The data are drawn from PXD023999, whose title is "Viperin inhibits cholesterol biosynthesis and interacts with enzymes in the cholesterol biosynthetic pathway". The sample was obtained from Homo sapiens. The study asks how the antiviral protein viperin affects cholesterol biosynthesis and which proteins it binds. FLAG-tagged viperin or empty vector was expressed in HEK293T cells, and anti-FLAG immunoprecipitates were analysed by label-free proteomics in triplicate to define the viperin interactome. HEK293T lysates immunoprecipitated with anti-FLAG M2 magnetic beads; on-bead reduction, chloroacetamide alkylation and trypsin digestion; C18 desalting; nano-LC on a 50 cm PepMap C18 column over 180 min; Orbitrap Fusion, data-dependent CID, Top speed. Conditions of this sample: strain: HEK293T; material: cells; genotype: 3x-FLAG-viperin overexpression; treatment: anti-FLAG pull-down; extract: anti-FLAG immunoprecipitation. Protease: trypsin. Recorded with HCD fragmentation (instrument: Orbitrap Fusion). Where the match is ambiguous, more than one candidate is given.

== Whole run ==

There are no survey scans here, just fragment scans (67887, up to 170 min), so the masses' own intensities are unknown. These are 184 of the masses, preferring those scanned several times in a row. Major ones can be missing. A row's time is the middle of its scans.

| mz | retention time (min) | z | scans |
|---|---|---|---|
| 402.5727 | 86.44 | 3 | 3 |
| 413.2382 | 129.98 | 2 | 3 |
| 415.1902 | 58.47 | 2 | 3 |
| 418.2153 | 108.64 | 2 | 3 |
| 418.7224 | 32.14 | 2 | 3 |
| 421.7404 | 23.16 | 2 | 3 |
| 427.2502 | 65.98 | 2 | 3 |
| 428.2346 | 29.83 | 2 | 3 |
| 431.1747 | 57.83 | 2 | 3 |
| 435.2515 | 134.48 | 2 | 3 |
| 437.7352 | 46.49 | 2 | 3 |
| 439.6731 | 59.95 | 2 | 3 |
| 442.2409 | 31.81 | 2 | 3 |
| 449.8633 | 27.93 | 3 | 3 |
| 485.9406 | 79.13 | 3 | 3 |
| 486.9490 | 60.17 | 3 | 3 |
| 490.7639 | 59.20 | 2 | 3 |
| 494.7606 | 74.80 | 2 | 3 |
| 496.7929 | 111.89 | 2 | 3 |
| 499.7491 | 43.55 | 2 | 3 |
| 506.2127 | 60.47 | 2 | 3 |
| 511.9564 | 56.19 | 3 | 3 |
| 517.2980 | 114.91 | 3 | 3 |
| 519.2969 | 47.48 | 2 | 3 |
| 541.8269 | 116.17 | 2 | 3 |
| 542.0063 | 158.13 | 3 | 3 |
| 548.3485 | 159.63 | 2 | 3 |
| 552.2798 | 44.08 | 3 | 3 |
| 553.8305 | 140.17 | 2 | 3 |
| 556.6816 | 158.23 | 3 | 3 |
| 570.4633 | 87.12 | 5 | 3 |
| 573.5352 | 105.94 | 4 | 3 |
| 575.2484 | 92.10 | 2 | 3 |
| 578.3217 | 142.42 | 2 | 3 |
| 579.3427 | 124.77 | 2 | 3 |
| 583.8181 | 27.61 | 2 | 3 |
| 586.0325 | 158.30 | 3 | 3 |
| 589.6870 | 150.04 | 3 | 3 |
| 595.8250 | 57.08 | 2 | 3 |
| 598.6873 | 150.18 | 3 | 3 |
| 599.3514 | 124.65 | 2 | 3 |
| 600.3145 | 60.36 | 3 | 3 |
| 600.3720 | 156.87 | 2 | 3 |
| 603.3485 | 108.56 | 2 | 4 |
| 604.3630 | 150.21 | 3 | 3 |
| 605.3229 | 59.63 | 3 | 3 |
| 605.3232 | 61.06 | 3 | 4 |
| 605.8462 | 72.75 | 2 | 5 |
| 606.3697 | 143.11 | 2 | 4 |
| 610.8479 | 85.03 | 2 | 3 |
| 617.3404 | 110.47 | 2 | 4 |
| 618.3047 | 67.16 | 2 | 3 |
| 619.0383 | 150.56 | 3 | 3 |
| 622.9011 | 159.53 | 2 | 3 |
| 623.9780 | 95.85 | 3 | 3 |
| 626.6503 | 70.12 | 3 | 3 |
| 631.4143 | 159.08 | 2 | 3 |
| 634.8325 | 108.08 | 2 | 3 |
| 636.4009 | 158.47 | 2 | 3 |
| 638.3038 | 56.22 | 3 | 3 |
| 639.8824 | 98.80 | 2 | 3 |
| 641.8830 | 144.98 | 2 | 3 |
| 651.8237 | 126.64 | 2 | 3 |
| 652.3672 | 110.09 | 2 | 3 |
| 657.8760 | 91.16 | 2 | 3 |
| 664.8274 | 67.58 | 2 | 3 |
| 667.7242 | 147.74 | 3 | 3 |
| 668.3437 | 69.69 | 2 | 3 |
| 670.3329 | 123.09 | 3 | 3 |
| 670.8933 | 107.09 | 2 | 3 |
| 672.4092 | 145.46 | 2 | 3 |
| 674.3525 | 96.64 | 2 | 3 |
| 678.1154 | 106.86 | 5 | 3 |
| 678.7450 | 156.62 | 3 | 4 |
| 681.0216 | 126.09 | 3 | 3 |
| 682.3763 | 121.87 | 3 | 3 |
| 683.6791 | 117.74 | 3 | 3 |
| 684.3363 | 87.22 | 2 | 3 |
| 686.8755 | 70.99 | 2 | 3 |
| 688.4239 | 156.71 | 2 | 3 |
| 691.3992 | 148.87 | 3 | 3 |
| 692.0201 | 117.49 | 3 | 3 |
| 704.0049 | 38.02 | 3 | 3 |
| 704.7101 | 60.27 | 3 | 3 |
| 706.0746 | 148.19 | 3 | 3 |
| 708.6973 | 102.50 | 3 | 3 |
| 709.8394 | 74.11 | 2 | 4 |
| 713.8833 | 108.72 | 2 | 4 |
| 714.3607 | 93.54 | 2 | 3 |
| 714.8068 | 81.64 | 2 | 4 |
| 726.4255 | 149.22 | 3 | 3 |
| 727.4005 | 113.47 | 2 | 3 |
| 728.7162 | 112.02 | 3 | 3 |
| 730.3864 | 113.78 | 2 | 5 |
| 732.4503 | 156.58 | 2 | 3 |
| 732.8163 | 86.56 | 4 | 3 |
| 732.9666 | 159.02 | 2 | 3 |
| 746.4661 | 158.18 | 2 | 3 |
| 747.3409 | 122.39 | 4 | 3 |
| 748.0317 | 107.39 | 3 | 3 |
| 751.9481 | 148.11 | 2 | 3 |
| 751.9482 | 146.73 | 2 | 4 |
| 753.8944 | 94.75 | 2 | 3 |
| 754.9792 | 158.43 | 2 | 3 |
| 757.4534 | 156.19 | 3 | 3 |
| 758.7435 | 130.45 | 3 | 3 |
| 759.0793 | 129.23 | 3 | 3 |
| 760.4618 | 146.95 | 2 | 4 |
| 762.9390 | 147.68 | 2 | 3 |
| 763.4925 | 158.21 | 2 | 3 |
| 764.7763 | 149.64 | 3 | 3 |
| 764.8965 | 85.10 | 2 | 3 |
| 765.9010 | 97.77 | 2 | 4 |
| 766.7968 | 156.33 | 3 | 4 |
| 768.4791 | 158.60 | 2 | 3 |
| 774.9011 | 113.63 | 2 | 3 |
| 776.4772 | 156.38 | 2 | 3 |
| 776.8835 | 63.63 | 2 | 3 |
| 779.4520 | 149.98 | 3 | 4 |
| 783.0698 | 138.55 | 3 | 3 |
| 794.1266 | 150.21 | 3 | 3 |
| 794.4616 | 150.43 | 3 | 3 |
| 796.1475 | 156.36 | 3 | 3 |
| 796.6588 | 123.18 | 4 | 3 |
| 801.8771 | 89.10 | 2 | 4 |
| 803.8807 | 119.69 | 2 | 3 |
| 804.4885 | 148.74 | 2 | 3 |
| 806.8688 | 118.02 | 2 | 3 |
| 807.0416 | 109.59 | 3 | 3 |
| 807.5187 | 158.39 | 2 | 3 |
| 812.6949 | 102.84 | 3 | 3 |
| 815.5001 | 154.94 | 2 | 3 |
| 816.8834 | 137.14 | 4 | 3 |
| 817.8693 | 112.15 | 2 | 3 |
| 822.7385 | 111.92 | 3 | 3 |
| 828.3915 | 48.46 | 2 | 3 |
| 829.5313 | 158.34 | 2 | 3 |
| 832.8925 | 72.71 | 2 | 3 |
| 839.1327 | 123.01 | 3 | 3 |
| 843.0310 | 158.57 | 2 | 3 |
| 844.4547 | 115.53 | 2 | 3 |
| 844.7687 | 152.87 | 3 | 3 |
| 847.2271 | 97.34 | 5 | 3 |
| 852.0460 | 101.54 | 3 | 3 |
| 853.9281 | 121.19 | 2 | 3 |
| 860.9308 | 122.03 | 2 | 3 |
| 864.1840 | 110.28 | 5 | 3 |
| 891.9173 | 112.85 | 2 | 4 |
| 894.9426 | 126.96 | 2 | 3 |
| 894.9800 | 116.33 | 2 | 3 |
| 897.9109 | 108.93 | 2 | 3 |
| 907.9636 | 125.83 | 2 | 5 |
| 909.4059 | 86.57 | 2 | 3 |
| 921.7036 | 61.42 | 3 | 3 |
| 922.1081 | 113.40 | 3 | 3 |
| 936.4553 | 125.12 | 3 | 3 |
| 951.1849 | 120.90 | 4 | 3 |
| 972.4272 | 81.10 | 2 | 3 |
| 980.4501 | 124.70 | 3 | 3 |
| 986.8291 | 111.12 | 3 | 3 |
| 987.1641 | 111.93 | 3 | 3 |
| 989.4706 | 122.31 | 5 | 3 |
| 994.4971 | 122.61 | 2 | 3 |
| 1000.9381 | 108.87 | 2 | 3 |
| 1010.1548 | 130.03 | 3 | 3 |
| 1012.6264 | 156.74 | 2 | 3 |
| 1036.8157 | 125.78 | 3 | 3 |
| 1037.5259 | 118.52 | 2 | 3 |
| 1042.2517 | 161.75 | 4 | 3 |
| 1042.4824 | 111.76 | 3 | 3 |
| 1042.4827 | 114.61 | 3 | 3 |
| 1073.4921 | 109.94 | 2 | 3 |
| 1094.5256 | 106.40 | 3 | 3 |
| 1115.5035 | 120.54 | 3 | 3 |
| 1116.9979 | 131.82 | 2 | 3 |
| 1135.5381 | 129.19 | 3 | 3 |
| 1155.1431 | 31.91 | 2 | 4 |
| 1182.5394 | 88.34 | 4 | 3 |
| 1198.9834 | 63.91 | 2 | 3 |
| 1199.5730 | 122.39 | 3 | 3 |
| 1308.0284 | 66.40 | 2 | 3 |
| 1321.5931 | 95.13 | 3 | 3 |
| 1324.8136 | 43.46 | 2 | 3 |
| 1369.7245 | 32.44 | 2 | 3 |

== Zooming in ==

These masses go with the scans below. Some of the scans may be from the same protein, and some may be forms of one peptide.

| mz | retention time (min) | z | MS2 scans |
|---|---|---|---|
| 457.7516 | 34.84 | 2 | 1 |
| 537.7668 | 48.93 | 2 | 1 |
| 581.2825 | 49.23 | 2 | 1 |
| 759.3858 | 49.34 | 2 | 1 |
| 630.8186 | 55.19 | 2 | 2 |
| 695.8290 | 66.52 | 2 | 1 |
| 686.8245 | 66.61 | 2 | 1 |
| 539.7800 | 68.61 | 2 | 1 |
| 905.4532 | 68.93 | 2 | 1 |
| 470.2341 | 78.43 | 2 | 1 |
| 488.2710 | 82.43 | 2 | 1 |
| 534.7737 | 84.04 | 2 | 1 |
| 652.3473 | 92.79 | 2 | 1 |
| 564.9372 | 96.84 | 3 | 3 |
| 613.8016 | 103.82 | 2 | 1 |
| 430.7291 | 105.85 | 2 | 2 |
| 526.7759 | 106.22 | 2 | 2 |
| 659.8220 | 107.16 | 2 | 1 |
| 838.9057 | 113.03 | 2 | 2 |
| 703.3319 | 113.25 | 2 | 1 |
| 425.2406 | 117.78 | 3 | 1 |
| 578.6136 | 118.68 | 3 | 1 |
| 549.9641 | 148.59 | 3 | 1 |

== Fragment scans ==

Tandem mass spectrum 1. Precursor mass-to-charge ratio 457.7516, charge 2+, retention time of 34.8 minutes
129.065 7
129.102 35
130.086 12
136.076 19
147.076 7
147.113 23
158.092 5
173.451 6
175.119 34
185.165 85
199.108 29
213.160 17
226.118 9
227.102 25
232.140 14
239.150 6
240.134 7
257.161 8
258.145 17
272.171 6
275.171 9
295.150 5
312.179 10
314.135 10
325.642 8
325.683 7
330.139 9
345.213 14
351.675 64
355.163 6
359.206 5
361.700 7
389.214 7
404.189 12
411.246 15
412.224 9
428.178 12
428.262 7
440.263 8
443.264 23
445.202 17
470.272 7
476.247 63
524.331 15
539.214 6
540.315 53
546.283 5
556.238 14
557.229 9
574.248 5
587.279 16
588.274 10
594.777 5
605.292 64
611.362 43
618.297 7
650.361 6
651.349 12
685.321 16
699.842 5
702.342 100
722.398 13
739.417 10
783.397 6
Marked peaks:
702.342: y6+
185.165: a2+
351.675: y6++
605.292: y5+
476.247: y4+
129.102: y1-H2O+
199.108: int(PE-CO)
227.102: int(PE)
147.113: y1+
258.145: y2-NH3+
213.160: b2+
587.279: y5-H2O+
685.321: y6-NH3+
556.238: int(PESNQ)
428.178: int(PESN)
130.086: y1-NH3+
314.135: int(PES)
330.139: int(SNQ)
275.171: y2+
257.161: y2-H2O+
389.214: y3+
783.397: y7-H2O+
Rank 1: LVPESNQK
Confidence in the match: near certain
Protein: S-adenosylmethionine-dependent nucleotide dehydratase RSAD2 (RSAD2, Q8WXG1)

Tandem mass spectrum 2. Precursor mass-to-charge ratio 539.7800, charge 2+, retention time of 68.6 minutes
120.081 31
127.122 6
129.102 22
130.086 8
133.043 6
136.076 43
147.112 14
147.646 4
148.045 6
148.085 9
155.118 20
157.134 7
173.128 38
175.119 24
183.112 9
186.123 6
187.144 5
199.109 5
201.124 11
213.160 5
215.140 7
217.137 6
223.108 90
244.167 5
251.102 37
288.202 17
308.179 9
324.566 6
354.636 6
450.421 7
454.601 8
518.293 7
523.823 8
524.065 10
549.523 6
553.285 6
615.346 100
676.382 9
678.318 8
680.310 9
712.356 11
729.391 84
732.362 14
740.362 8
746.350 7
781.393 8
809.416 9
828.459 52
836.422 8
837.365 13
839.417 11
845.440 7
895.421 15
Marked peaks:
615.346: y5+
223.108: a2+
729.391: y6+
828.459: y7+
136.076: Imm-Y
251.102: b2+
175.119: y1+
288.202: y2+
712.356: y6-NH3+
308.179: y5++
518.293: y4+
199.109: int(PT)
Rank 1: SYVNPTELR
Confidence in the match: near certain
Protein: Ral GTPase-activating protein subunit beta (RALGAPB, Q86X10)

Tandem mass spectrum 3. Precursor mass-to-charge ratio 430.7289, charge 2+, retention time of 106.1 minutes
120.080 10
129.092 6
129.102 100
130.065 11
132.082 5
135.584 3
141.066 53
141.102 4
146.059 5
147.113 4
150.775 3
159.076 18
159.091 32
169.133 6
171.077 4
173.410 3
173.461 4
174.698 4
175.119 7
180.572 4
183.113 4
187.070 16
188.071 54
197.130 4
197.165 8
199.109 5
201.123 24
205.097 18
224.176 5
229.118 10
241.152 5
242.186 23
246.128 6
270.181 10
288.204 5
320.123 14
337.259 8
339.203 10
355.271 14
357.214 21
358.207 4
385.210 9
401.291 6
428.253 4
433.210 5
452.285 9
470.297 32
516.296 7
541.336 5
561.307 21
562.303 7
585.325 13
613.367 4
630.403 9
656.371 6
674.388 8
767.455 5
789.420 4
Marked peaks:
159.091: Imm-W
470.297: int(DLKL)
561.307: y4+
357.214: int(DLK)
159.076: a2+
205.097: y1+
187.070: b2+
355.271: int(LKL)
320.123: y2+
674.388: y5+
656.371: b6+
433.210: y3+
541.336: b5+
789.420: y6+
428.253: b4+
Rank 1: ADLKLDW
Confidence in the match: near certain
Protein: S-adenosylmethionine-dependent nucleotide dehydratase RSAD2 (RSAD2, Q8WXG1)

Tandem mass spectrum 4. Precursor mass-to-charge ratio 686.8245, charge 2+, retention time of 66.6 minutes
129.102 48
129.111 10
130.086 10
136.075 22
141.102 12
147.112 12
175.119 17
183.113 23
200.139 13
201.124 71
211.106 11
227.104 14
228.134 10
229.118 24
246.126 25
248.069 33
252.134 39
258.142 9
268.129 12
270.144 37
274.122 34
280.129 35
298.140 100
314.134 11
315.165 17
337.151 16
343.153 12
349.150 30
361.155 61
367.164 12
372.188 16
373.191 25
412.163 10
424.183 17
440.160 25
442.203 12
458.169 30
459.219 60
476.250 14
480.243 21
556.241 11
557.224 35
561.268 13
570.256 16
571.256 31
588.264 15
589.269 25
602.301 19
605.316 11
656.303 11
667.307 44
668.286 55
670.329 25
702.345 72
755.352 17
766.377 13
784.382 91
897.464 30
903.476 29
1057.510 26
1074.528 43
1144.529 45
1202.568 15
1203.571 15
Marked peaks: -
Rank 1: no reliable match

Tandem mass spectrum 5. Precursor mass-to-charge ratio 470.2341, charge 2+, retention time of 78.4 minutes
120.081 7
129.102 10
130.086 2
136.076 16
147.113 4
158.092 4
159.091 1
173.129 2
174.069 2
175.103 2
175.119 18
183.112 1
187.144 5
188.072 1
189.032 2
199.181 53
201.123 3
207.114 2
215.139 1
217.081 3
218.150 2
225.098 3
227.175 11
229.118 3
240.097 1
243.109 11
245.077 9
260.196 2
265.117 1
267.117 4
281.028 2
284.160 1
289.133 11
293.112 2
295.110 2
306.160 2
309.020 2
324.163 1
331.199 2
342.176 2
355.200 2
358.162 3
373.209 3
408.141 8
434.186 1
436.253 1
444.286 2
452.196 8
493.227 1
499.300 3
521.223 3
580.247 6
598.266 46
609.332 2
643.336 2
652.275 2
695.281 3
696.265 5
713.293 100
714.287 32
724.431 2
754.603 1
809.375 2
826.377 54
Marked peaks:
713.293: y5+
826.377: y6+
199.181: a2+
598.266: y4+
175.119: y1+
136.076: Imm-Y
289.133: y2-NH3+
227.175: b2+
245.077: int(DE)
408.141: int(DEY)
452.196: y3-NH3+
696.265: y5-NH3+
158.092: y1-NH3+
267.117: int(YM-CO)
358.162: int(LDE)
229.118: int(LD)
695.281: y5-H2O+
521.223: int(LDEY)
217.081: int(DE-CO)
201.123: int(LD-CO)
306.160: y2+
295.110: int(YM)
293.112: int(EY)
265.117: int(EY-CO)
Rank 1: ILDEYMR
Confidence in the match: near certain
Protein: S-adenosylmethionine-dependent nucleotide dehydratase RSAD2 (RSAD2, Q8WXG1)

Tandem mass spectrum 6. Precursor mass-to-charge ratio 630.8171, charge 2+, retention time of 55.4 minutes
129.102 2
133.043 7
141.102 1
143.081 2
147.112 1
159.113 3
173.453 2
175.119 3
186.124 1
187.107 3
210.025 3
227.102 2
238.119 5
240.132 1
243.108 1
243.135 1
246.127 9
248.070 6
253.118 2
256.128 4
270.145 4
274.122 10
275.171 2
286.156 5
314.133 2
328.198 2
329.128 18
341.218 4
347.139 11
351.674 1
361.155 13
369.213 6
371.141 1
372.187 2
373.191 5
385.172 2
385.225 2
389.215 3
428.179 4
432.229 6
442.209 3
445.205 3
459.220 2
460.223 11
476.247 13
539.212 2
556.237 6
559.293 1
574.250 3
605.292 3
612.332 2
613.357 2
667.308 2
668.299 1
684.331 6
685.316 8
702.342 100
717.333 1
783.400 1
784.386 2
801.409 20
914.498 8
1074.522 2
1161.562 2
Against scan 1, this peptide measures about 346.13 Da heavier. The peaks in common include that scan's y1+, y2+, y3+, y4+, y5+, y6+ and y6++. Moved by the same mass: that scan's b2+ to 559.293 (b5+ here).
Marked peaks:
702.342: y6+
801.409: y7+
329.128: b3-H2O+
476.247: y4+
361.155: int(SC(+57.02)L)
460.223: b4+
347.139: b3+
274.122: int(C(+57.02)L)
246.127: int(C(+57.02)L-CO)
685.316: y6-NH3+
914.498: y8+
133.043: Imm-C(cam)
248.070: int(SC(+57.02))
556.237: int(PESNQ)
432.229: a4+
684.331: y6-H2O+
373.191: int(C(+57.02)LV)
428.179: int(PESN)
605.292: y5+
187.107: b2+
389.215: y3+
442.209: b4-H2O+
159.113: a2+
129.102: y1-H2O+
1074.522: y9+
784.386: y7-NH3+
1161.562: y10+
372.187: y3-NH3+
314.133: int(PES)
459.220: y4-NH3+
227.102: int(PE)
275.171: y2+
351.674: y6++
559.293: b5+
147.112: y1+
783.400: y7-H2O+
243.108: int(NQ)
Rank 1: VSC(+57.02)LVPESNQK
Confidence in the match: near certain
Protein: S-adenosylmethionine-dependent nucleotide dehydratase RSAD2 (RSAD2, Q8WXG1)

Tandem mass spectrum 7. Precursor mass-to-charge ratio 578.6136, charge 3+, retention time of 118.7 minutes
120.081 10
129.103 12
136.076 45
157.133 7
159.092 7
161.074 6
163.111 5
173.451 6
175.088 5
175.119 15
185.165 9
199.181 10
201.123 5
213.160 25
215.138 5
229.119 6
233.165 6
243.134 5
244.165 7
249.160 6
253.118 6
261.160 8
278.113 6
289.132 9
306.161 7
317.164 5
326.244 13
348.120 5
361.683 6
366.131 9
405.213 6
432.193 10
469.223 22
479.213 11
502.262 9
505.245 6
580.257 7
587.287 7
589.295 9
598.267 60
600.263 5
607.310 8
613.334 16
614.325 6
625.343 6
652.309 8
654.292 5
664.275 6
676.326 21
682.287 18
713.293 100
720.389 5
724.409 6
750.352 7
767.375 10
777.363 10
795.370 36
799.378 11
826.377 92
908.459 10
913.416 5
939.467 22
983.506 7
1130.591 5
Relative to scan 5, this peptide measures about 794.37 Da heavier. The peaks in common include that scan's y1+, y2+, y4+, y5+ and y6+.
Marked peaks:
713.293: y5+
826.377: y6+
598.267: y4+
136.076: Imm-Y
795.370: b6+
939.467: y7+
469.223: y3+
682.287: b5+
175.119: y1+
479.213: int(DSYL)
908.459: b7+
777.363: b6-H2O+
432.193: b3+
767.375: a6+
289.132: y2-NH3+
502.262: b8-H2O++
366.131: int(DSY)
580.257: y4-H2O+
306.161: y2+
161.074: a1+
664.275: b5-H2O+
229.119: int(LD)
317.164: b2+
201.123: int(LD-CO)
348.120: int(DSY-H2O)
654.292: a5+
Rank 1: (+57.02)-MKDSYLILDEYMR
Confidence in the match: likely
Protein: S-adenosylmethionine-dependent nucleotide dehydratase RSAD2 (RSAD2, Q8WXG1), if the peptide is right

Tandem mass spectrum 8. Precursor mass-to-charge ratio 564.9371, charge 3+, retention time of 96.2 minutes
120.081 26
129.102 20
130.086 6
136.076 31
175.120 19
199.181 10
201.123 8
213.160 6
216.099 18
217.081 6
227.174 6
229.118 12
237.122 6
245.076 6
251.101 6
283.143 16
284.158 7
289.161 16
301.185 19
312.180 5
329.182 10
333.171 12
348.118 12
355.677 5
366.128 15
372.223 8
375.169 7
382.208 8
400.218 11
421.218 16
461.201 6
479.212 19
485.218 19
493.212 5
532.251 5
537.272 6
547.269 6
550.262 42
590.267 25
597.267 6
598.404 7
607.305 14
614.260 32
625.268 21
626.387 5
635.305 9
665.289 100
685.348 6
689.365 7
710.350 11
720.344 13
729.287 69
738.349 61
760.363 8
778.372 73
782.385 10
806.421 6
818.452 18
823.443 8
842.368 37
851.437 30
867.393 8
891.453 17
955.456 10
Marked peaks:
665.289: y5-CH4SO+
778.372: y6-CH4SO+
729.287: y5+
738.349: b6+
550.262: y4-CH4SO+
842.368: y6+
614.260: y4+
136.076: Imm-Y
851.437: b7+
625.268: b5+
479.212: int(DSYL)
175.120: y1+
485.218: y3+
891.453: y7-CH4SO+
421.218: y3-CH4SO+
366.128: int(DSY)
607.305: y9-H2O++
720.344: b6-H2O+
348.118: int(DSY-H2O)
710.350: a6+
955.456: y7+
823.443: a7+
375.169: b3+
597.267: a5+
Rank 1: MKDSYLILDEYM(+15.99)R
Confidence in the match: near certain
Protein: S-adenosylmethionine-dependent nucleotide dehydratase RSAD2 (RSAD2, Q8WXG1)

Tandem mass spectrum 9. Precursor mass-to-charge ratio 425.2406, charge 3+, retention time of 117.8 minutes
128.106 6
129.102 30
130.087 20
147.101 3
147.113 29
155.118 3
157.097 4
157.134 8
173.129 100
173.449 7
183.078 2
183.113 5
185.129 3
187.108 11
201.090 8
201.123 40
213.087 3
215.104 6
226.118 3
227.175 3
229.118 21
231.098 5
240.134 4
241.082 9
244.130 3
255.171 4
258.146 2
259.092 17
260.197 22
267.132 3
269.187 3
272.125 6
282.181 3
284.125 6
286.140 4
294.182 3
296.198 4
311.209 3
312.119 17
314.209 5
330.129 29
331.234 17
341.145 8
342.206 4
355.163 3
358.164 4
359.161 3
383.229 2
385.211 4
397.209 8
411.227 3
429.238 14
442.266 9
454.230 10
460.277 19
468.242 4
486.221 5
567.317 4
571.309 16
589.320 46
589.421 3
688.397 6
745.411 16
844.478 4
Marked peaks:
173.129: a2+
589.320: y5+
201.123: b2+
129.102: y1-H2O+
147.113: y1+
330.129: int(EEA)
260.197: y2+
229.118: int(LD)
130.087: y1-NH3+
460.277: y4+
331.234: y3+
259.092: int(EE)
312.119: int(EEA-H2O)
571.309: y5-H2O+
745.411: y7+
429.238: b4+
187.108: int(DV-CO)
442.266: y4-H2O+
241.082: int(EE-H2O)
157.134: int(AI-CO)
272.125: int(DVG)
215.104: int(DV)
314.209: b3+
183.113: b2-H2O+
231.098: int(EE-CO)
286.140: int(GVE)
567.317: b6-H2O+
385.211: int(LDVG)
342.206: int(ILD)
157.097: int(VG)
358.164: int(VEE)
296.198: b3-H2O+
844.478: y8+
185.129: int(AI)
411.227: b4-H2O+
227.175: int(IL)
Rank 1: SILDVGVEEAIK picked at isotope +1
Confidence in the match: near certain
Protein: S-adenosylmethionine-dependent nucleotide dehydratase RSAD2 (RSAD2, Q8WXG1)

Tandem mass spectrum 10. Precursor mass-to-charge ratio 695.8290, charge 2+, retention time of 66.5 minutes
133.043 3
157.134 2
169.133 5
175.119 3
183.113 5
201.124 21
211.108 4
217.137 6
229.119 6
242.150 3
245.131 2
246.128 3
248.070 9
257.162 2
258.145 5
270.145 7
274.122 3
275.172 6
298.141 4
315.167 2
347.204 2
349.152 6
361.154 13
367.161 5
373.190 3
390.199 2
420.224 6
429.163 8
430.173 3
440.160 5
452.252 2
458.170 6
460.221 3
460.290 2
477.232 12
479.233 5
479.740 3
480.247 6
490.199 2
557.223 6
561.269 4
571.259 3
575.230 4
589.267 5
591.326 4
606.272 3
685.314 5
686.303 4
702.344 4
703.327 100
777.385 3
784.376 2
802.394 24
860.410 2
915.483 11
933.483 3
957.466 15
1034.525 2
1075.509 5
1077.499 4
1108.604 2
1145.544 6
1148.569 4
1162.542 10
Marked peaks:
703.327: y6+
802.394: y7+
201.124: a2+
361.154: int(SC(+57.02)L)
477.232: y4+
915.483: y8+
1162.542: y10+
248.070: int(SC(+57.02))
429.163: int(PESN(+0.98))
275.172: y2+
557.223: int(PESN(+0.98)Q)
458.170: b4-H2O+
229.119: b2+
685.314: y6-H2O+
589.267: b5+
258.145: y2-NH3+
1075.509: y9+
686.303: y6-NH3+
298.141: b3-H2O+
561.269: a5+
211.108: b2-H2O+
571.259: b5-H2O+
460.221: int(VSC(+57.02)L)
133.043: Imm-C(cam)
274.122: int(C(+57.02)L)
373.190: int(C(+57.02)LV)
246.128: int(C(+57.02)L-CO)
606.272: y5+
257.162: y2-H2O+
390.199: y3+
Rank 1: EVSC(+57.02)LVPESN(+0.98)QK
Confidence in the match: near certain
Protein: S-adenosylmethionine-dependent nucleotide dehydratase RSAD2 (RSAD2, Q8WXG1)

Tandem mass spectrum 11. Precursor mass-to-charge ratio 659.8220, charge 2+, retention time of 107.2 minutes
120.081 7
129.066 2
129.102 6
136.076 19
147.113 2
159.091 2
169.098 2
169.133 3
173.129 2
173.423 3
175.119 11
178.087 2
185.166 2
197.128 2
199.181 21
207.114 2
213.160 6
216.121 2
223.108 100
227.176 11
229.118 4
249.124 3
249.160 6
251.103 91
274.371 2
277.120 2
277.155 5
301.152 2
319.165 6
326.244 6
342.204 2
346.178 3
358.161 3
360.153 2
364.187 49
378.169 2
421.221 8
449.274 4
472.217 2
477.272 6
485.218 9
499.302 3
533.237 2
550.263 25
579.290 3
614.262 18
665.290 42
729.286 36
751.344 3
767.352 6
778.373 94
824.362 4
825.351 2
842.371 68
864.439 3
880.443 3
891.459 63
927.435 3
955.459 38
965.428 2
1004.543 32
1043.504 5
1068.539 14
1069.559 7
Against scan 8, this peptide measures about 374.16 Da lighter. Shared peaks include that scan's y1+, y3+, y4+, y5+, y6+ and y7+. Moved by the same mass: scan 8's b5+ to 251.103 (b2+ here), b6+ to 364.187 (b3+ here), b7+ to 477.272 (b4+ here).
Marked peaks:
223.108: a2+
778.373: y6-CH4SO+
251.103: b2+
842.371: y6+
891.459: y7-CH4SO+
364.187: b3+
665.290: y5-CH4SO+
955.459: y7+
729.286: y5+
1004.543: y8-CH4SO+
550.263: y4-CH4SO+
199.181: int(LI-CO)
136.076: Imm-Y
614.262: y4+
1068.539: y8+
227.176: int(LI)
175.119: y1+
485.218: y3+
421.221: y3-CH4SO+
249.160: int(YL-CO)
477.272: b4+
277.155: int(YL)
229.118: int(LD)
824.362: y6-H2O+
449.274: a4+
346.178: b3-H2O+
358.161: int(LDE)
825.351: y6-NH3+
342.204: int(ILD)
Rank 1: SYLILDEYM(+15.99)R
Confidence in the match: near certain
Protein: S-adenosylmethionine-dependent nucleotide dehydratase RSAD2 (RSAD2, Q8WXG1)

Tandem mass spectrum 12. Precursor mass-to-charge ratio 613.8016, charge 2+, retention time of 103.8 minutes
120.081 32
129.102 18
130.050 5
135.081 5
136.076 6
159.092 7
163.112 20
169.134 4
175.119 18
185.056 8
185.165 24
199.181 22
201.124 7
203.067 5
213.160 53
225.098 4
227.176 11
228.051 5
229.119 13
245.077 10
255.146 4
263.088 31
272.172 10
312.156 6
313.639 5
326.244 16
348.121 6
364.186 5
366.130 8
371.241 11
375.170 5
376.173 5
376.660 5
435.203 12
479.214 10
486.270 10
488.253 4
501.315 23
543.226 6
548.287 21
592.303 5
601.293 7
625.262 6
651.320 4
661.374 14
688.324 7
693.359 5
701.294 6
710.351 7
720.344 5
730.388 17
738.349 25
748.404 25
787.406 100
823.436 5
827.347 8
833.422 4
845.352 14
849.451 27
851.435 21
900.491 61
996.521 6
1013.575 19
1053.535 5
Relative to scan 8, the neutral mass is about 466.20 Da lighter. Shared peaks include that scan's b3+, b5+, b6+ and b7+. Shifted by that mass: scan 8's y5+ to 263.088 (y2+ here), y6+ to 376.173 (y3+ here).
Marked peaks:
263.088: y2+
738.349: b6+
548.287: y9++
851.435: b7+
245.077: y2-H2O+
710.351: a6+
625.262: b5+
136.076: Imm-Y
376.173: y3+
130.050: y1-H2O+
375.170: b3+
720.344: b6-H2O+
823.436: a7+
833.422: b7-H2O+
Rank 1: MKDSYLILDE
Confidence in the match: near certain
Protein: S-adenosylmethionine-dependent nucleotide dehydratase RSAD2 (RSAD2, Q8WXG1)

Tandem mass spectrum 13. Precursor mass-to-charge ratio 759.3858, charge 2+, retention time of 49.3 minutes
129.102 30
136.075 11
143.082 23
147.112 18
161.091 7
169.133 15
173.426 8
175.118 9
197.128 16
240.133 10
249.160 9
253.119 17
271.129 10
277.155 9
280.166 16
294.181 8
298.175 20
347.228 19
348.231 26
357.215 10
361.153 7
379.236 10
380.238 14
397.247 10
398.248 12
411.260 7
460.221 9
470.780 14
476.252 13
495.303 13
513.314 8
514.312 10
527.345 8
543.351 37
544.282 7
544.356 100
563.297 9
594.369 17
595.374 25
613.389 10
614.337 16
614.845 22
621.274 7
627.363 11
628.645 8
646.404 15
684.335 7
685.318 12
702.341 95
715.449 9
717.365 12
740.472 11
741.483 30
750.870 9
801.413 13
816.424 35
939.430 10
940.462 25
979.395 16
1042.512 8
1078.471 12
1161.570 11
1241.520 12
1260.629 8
Compared with scan 6, this peptide measures about 257.14 Da heavier. Shared peaks include that scan's y1+, y4+, y6+, y7+ and y10+. Moved by the same mass: that scan's b4+ to 717.365 (b6+ here), b5+ to 816.424 (b7+ here).
Marked peaks:
702.341: y6+
816.424: b7+
129.102: y1-H2O+
147.112: y1+
476.252: y4+
801.413: y7+
717.365: b6+
685.318: y6-NH3+
1161.570: y10+
240.133: b2-H2O+
357.215: b3+
460.221: int(VSC(+57.02)L)
750.870: prec-NH3++
1042.512: b9+
1260.629: y11+
684.335: y6-H2O+
361.153: int(SC(+57.02)L)
Rank 1: KEVSC(+57.02)LVPESNQK
Confidence in the match: near certain
Protein: S-adenosylmethionine-dependent nucleotide dehydratase RSAD2 (RSAD2, Q8WXG1)

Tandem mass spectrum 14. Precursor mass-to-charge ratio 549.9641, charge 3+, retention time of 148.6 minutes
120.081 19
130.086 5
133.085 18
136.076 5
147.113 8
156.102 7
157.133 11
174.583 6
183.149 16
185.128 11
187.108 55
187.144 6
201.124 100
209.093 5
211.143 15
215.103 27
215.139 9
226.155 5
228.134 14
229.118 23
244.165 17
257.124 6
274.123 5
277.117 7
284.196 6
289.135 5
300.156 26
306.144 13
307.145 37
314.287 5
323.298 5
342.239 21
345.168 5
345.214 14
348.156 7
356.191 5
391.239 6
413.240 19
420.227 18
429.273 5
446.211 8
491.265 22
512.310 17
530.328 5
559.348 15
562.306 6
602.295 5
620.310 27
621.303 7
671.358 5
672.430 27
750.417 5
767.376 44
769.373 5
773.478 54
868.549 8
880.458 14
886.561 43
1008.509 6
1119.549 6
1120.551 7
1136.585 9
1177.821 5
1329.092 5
Marked peaks:
201.124: a2+
767.376: y6+
307.145: y2+
620.310: y5+
300.156: b3+
229.118: b2+
491.265: y4+
413.240: b4+
120.081: Imm-F
420.227: y3+
512.310: b5+
228.134: int(VQ)
880.458: y7+
157.133: int(IA-CO)
185.128: int(IA)
1136.585: y9+
147.113: y1+
1120.551: y9-NH3+ 13C
348.156: int(FEA)
277.117: int(FE)
1008.509: y8+
284.196: int(ALV)
257.124: int(QQ)
1119.549: y9-NH3+
130.086: y1-NH3+
602.295: y5-H2O+
274.123: int(LC(+57.02))
289.135: y2-H2O+
750.417: b7-H2O+
356.191: int(VQQ)
Rank 1: DIALVQQLFEALC(+57.02)K
Confidence in the match: near certain
Protein: Proteasome adapter and scaffold protein ECM29 (ECPAS, Q5VYK3)
Apparently also in the isolation window: DVLTITLTPK/2 at m/z 550.83, with b2+ 215.103, y2+ 244.165, y3+ 345.214, y5+ 559.348, y6+ 672.430, y7+ 773.478, y8+ 886.561

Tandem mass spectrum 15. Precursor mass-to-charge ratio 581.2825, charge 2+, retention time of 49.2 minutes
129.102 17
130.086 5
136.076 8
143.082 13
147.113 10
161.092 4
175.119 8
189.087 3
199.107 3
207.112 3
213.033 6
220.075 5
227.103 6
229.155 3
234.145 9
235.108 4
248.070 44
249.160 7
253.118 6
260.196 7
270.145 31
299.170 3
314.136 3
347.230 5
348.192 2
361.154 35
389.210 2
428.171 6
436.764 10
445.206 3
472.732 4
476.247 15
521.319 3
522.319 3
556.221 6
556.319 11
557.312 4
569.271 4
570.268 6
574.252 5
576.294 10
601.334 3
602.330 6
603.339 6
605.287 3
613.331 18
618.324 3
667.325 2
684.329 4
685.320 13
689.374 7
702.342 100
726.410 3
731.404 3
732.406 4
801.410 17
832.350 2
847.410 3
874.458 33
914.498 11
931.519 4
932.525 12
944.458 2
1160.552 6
Relative to scan 6, this peptide measures about 99.07 Da lighter. The peaks in common include scan 6's y1+, y3+, y4+, y5+, y6+, y7+ and y8+. Shifted by that mass: scan 6's b3+ to 248.070 (b2+ here), b4+ to 361.154 (b3+ here).
Marked peaks:
702.342: y6+
248.070: b2+
361.154: b3+
801.410: y7+
129.102: y1-H2O+
476.247: y4+
685.320: y6-NH3+
914.498: y8+
147.113: y1+
227.103: int(PE)
220.075: a2+
130.086: y1-NH3+
684.329: y6-H2O+
605.287: y5+
314.136: int(PES)
199.107: int(PE-CO)
389.210: y3+
Rank 1: SC(+57.02)LVPESNQK
Confidence in the match: near certain
Protein: S-adenosylmethionine-dependent nucleotide dehydratase RSAD2 (RSAD2, Q8WXG1)

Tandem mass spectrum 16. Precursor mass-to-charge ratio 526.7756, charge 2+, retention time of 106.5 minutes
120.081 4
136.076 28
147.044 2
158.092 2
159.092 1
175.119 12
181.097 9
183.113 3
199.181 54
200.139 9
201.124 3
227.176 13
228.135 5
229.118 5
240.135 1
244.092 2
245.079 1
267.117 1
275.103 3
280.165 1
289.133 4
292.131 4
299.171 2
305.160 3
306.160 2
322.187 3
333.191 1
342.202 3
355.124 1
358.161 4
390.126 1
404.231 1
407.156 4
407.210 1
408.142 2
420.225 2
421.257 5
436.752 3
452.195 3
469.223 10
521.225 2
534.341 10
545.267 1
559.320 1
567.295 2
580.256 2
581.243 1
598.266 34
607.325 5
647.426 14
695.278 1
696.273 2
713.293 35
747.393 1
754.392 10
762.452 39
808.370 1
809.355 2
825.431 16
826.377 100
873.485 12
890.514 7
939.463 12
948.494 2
Relative to scan 5, the neutral mass is about 113.08 Da heavier. Shared peaks include that scan's b2+, y1+, y2+, y4+, y5+ and y6+.
Marked peaks:
826.377: y6+
199.181: a2+
713.293: y5+
598.266: y4+
136.076: Imm-Y
227.176: b2+
175.119: y1+
939.463: y7+
469.223: y3+
229.118: int(LD)
358.161: int(LDE)
289.133: y2-NH3+
452.195: y3-NH3+
201.124: int(LD-CO)
342.202: int(ILD)
809.355: y6-NH3+
158.092: y1-NH3+
408.142: int(DEY)
580.256: y4-H2O+
306.160: y2+
696.273: y5-NH3+
521.225: int(LDEY)
695.278: y5-H2O+
747.393: b6+
808.370: y6-H2O+
245.079: int(DE)
581.243: y4-NH3+
Rank 1: LILDEYMR
Confidence in the match: near certain
Protein: S-adenosylmethionine-dependent nucleotide dehydratase RSAD2 (RSAD2, Q8WXG1)

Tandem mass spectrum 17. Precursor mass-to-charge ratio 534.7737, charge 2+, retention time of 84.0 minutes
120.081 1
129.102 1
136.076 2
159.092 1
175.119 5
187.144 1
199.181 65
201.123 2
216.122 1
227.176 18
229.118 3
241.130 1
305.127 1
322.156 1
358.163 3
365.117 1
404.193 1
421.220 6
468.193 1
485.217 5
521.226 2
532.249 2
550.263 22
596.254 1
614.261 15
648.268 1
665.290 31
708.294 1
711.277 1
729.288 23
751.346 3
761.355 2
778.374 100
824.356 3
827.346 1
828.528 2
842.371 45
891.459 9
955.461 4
Relative to scan 16, the neutral mass is about 16.00 Da heavier. The peaks in common include that scan's b2+ and y1+. Moved by the same mass: that scan's y2+ to 322.156, y3+ to 485.217, y4+ to 614.261, y5+ to 729.288, y6+ to 842.371.
Marked peaks:
778.374: y6-CH4SO+
199.181: a2+
842.371: y6+
665.290: y5-CH4SO+
729.288: y5+
550.263: y4-CH4SO+
227.176: b2+
614.261: y4+
891.459: y7-CH4SO+
421.220: y3-CH4SO+
485.217: y3+
175.119: y1+
955.461: y7+
824.356: y6-H2O+
229.118: int(LD)
358.163: int(LDE)
136.076: Imm-Y
201.123: int(LD-CO)
521.226: int(LDEY)
596.254: y4-H2O+
305.127: y2-NH3+
468.193: y3-NH3+
711.277: y5-H2O+
322.156: y2+
Rank 1: LILDEYM(+15.99)R
Confidence in the match: near certain
Protein: S-adenosylmethionine-dependent nucleotide dehydratase RSAD2 (RSAD2, Q8WXG1)

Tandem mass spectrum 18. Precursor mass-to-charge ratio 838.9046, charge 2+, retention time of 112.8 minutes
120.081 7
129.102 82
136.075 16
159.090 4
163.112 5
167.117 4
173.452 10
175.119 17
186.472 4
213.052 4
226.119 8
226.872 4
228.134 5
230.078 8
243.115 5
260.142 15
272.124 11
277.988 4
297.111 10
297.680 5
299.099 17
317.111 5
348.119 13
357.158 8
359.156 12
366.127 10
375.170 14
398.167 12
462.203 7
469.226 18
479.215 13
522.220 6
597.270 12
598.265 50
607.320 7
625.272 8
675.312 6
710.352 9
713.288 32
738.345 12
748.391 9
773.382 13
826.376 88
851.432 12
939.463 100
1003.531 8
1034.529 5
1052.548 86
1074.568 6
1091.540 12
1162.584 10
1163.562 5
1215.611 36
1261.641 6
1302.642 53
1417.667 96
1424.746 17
Relative to scan 8, the neutral mass is about 15.99 Da lighter. The peaks in common include that scan's b3+, b5+, b6+, b7+ and y1+. Moved by the same mass: scan 8's y3+ to 469.226, y4+ to 598.265, y5+ to 713.288, y6+ to 826.376, y7+ to 939.463.
Marked peaks:
939.463: y7+
1417.667: y11+
826.376: y6+
1052.548: y8+
1302.642: y10+
598.265: y4+
1215.611: y9+
713.288: y5+
469.226: y3+
175.119: y1+
136.075: Imm-Y
260.142: b2+
375.170: b3+
773.382: y12++
479.215: int(DSYL)
348.119: int(DSY-H2O)
851.432: b7+
597.270: a5+
738.345: b6+
366.127: int(DSY)
710.352: a6+
625.272: b5+
357.158: b3-H2O+
462.203: b4+
1034.529: y8-H2O+
243.115: b2-NH3+
Rank 1: MKDSYLILDEYMR
Confidence in the match: near certain
Protein: S-adenosylmethionine-dependent nucleotide dehydratase RSAD2 (RSAD2, Q8WXG1)

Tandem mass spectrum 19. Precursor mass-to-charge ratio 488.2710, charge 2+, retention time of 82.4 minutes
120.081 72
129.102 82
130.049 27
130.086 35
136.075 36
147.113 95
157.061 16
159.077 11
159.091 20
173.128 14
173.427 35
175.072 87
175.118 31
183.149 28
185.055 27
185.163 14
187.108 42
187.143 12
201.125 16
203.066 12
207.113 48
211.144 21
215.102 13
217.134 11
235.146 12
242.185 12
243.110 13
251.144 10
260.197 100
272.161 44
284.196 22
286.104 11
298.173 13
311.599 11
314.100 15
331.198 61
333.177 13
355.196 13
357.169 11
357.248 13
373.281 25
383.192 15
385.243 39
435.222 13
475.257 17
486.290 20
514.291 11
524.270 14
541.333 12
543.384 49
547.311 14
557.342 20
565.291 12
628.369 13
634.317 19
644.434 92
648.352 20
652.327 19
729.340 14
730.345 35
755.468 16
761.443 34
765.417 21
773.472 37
Marked peaks:
260.197: y2+
147.113: y1+
644.434: y6+
175.072: a2+
129.102: y1-H2O+
543.384: y5+
272.161: int(TGL)
385.243: int(TGLL)
773.472: y7+
130.086: y1-NH3+
185.055: b2-H2O+
373.281: y3+
284.196: int(GLL)
755.468: y7-H2O+
314.100: b3-H2O+
242.185: y2-H2O+
203.066: b2+
Rank 1: DSETGLLIK
Confidence in the match: near certain
Protein: Midasin (MDN1, Q9NU22)

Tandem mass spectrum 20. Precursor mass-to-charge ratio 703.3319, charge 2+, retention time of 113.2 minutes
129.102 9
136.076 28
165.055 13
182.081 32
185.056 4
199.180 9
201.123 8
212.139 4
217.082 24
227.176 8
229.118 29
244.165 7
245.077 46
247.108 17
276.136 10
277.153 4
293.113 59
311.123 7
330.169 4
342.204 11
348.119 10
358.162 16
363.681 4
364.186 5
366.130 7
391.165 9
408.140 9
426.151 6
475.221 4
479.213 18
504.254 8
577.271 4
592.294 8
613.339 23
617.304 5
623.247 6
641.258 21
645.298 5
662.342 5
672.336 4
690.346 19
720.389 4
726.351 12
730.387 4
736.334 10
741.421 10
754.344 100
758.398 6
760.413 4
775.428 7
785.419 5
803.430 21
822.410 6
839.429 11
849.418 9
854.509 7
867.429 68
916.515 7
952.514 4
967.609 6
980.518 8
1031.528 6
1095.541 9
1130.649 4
Marked peaks:
754.344: b6+
867.429: b7+
293.113: y2-H2O+
245.077: int(DE)
182.081: y1+
229.118: int(LD)
136.076: Imm-Y
217.082: int(DE-CO)
803.430: b7-CH4SO+
641.258: b5+
690.346: b6-CH4SO+
479.213: int(DSYL)
358.162: int(LDE)
726.351: a6+
342.204: int(ILD)
839.429: a7+
348.119: int(DSY-H2O)
736.334: b6-H2O+
276.136: b2+
408.140: y3-H2O+
391.165: b3+
1095.541: b9+
199.180: int(LI-CO)
849.418: b7-H2O+
201.123: int(LD-CO)
227.176: int(LI)
980.518: b8+
366.130: int(DSY)
916.515: b8-CH4SO+
311.123: y2+
623.247: b5-H2O+
426.151: y3+
364.186: int(SYL)
212.139: b2-CH4SO+
277.153: int(YL)
952.514: a8+
Rank 1: M(+15.99)KDSYLILDEY
Confidence in the match: near certain
Protein: S-adenosylmethionine-dependent nucleotide dehydratase RSAD2 (RSAD2, Q8WXG1)

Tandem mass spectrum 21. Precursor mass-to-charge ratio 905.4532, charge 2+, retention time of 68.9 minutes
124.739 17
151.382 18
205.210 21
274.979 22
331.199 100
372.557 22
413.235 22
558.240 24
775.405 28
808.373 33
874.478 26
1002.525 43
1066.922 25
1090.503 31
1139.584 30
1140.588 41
Marked peaks:
331.199: y3+
1002.525: y10+
1140.588: y11+ 13C
808.373: b7+
1139.584: y11+
775.405: y8+
874.478: y9+
558.240: b5+
Rank 1: VDDLDIHQVSTAGQPSK
Confidence in the match: very likely
Protein: Bridge-like lipid transfer protein family member 3A (BLTP3A, Q6BDS2)

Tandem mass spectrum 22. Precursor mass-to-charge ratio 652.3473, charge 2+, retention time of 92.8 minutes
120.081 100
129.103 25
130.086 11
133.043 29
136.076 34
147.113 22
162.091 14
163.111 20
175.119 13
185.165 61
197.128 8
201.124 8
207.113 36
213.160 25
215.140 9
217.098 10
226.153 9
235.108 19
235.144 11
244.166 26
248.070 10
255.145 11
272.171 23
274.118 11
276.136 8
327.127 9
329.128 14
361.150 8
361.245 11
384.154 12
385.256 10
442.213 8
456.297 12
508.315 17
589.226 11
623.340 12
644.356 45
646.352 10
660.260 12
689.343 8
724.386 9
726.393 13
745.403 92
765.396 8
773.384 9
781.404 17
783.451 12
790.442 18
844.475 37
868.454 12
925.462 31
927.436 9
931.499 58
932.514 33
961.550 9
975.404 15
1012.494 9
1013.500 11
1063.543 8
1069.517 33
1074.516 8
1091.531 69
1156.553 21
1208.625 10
Marked peaks:
745.403: y7+
1091.531: y10+
185.165: a2+
931.499: y9+
644.356: y6+
844.475: y8+
133.043: Imm-C(cam)
213.160: b2+
272.171: y2+
175.119: y1+
456.297: y4+
255.145: y2-NH3+
385.256: y3+
1074.516: y10-NH3+
442.213: b4-H2O+
Rank 1: LVC(+57.02)SVTGMALPR
Confidence in the match: near certain
Protein: Recombining binding protein suppressor of hairless (RBPJ, Q06330)

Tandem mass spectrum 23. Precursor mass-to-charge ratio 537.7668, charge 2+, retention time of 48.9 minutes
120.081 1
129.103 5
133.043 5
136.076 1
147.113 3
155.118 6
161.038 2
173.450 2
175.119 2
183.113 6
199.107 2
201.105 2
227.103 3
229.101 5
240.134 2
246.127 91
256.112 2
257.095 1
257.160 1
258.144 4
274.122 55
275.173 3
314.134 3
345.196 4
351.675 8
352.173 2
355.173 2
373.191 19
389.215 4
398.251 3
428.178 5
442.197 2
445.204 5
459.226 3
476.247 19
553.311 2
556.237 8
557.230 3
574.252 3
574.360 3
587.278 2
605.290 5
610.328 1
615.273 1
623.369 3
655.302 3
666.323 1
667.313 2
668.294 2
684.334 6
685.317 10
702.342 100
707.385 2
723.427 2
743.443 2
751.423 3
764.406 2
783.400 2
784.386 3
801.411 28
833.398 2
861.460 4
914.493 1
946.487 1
Relative to scan 15, the neutral mass is about 87.03 Da lighter. The peaks in common include scan 15's y1+, y3+, y4+, y5+, y6+, y7+ and y8+. Moved by the same mass: that scan's b3+ to 274.122 (b2+ here).
Marked peaks:
702.342: y6+
246.127: a2+
274.122: b2+
801.411: y7+
373.191: b3+
476.247: y4+
685.317: y6-NH3+
556.237: int(PESNQ)
351.675: y6++
684.334: y6-H2O+
605.290: y5+
428.178: int(PESN)
129.103: y1-H2O+
133.043: a1+
389.215: y3+
258.144: y2-NH3+
345.196: a3+
227.103: int(PE)
275.173: y2+
784.386: y7-NH3+
314.134: int(PES)
147.113: y1+
256.112: b2-H2O+
199.107: int(PE-CO)
783.400: y7-H2O+
587.278: y5-H2O+
257.160: y2-H2O+
914.493: y8+
Rank 1: C(+57.02)LVPESNQK
Confidence in the match: near certain
Protein: S-adenosylmethionine-dependent nucleotide dehydratase RSAD2 (RSAD2, Q8WXG1)

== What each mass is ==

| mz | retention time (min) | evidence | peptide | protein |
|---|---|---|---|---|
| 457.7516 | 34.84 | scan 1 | LVPESNQK | RSAD2 |
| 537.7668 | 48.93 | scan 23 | C(+57.02)LVPESNQK | RSAD2 |
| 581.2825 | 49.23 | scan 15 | SC(+57.02)LVPESNQK | RSAD2 |
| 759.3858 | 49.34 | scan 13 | KEVSC(+57.02)LVPESNQK | RSAD2 |
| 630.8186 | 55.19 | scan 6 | VSC(+57.02)LVPESNQK | RSAD2 |
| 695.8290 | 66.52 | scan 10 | EVSC(+57.02)LVPESN(+0.98)QK | RSAD2 |
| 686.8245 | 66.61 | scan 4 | unknown | - |
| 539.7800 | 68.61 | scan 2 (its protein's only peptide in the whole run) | SYVNPTELR | RALGAPB (rests on one peptide) |
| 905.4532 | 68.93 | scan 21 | VDDLDIHQVSTAGQPSK | BLTP3A |
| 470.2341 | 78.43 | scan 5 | ILDEYMR | RSAD2 |
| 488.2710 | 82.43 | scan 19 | DSETGLLIK | MDN1 |
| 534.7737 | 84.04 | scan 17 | LILDEYM(+15.99)R | RSAD2 |
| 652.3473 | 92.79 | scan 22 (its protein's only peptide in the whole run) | LVC(+57.02)SVTGMALPR | RBPJ (rests on one peptide) |
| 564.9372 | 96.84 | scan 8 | MKDSYLILDEYM(+15.99)R | RSAD2 |
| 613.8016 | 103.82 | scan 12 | MKDSYLILDE | RSAD2 |
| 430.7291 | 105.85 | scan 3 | ADLKLDW | RSAD2 |
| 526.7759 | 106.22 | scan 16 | LILDEYMR | RSAD2 |
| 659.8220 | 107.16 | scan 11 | SYLILDEYM(+15.99)R | RSAD2 |
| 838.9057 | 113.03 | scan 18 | MKDSYLILDEYMR | RSAD2 |
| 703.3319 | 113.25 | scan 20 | M(+15.99)KDSYLILDEY | RSAD2 |
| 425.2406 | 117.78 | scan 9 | SILDVGVEEAIK picked at isotope +1 | RSAD2 |
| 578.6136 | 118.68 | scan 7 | (+57.02)-MKDSYLILDEYMR (uncertain) | RSAD2, if the peptide is right |
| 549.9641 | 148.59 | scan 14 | DIALVQQLFEALC(+57.02)K | ECPAS |

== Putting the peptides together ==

- Scans 1, 3, 5, 6, 8, 9, 10, 11, 12, 13, 15, 16, 17, 18, 20 and 23: 14 peptides of S-adenosylmethionine-dependent nucleotide dehydratase RSAD2 (RSAD2, Q8WXG1). These scans cover residues 284-309, 323-334 and 355-361 of its 361 residues. Scan 7 may belong here too.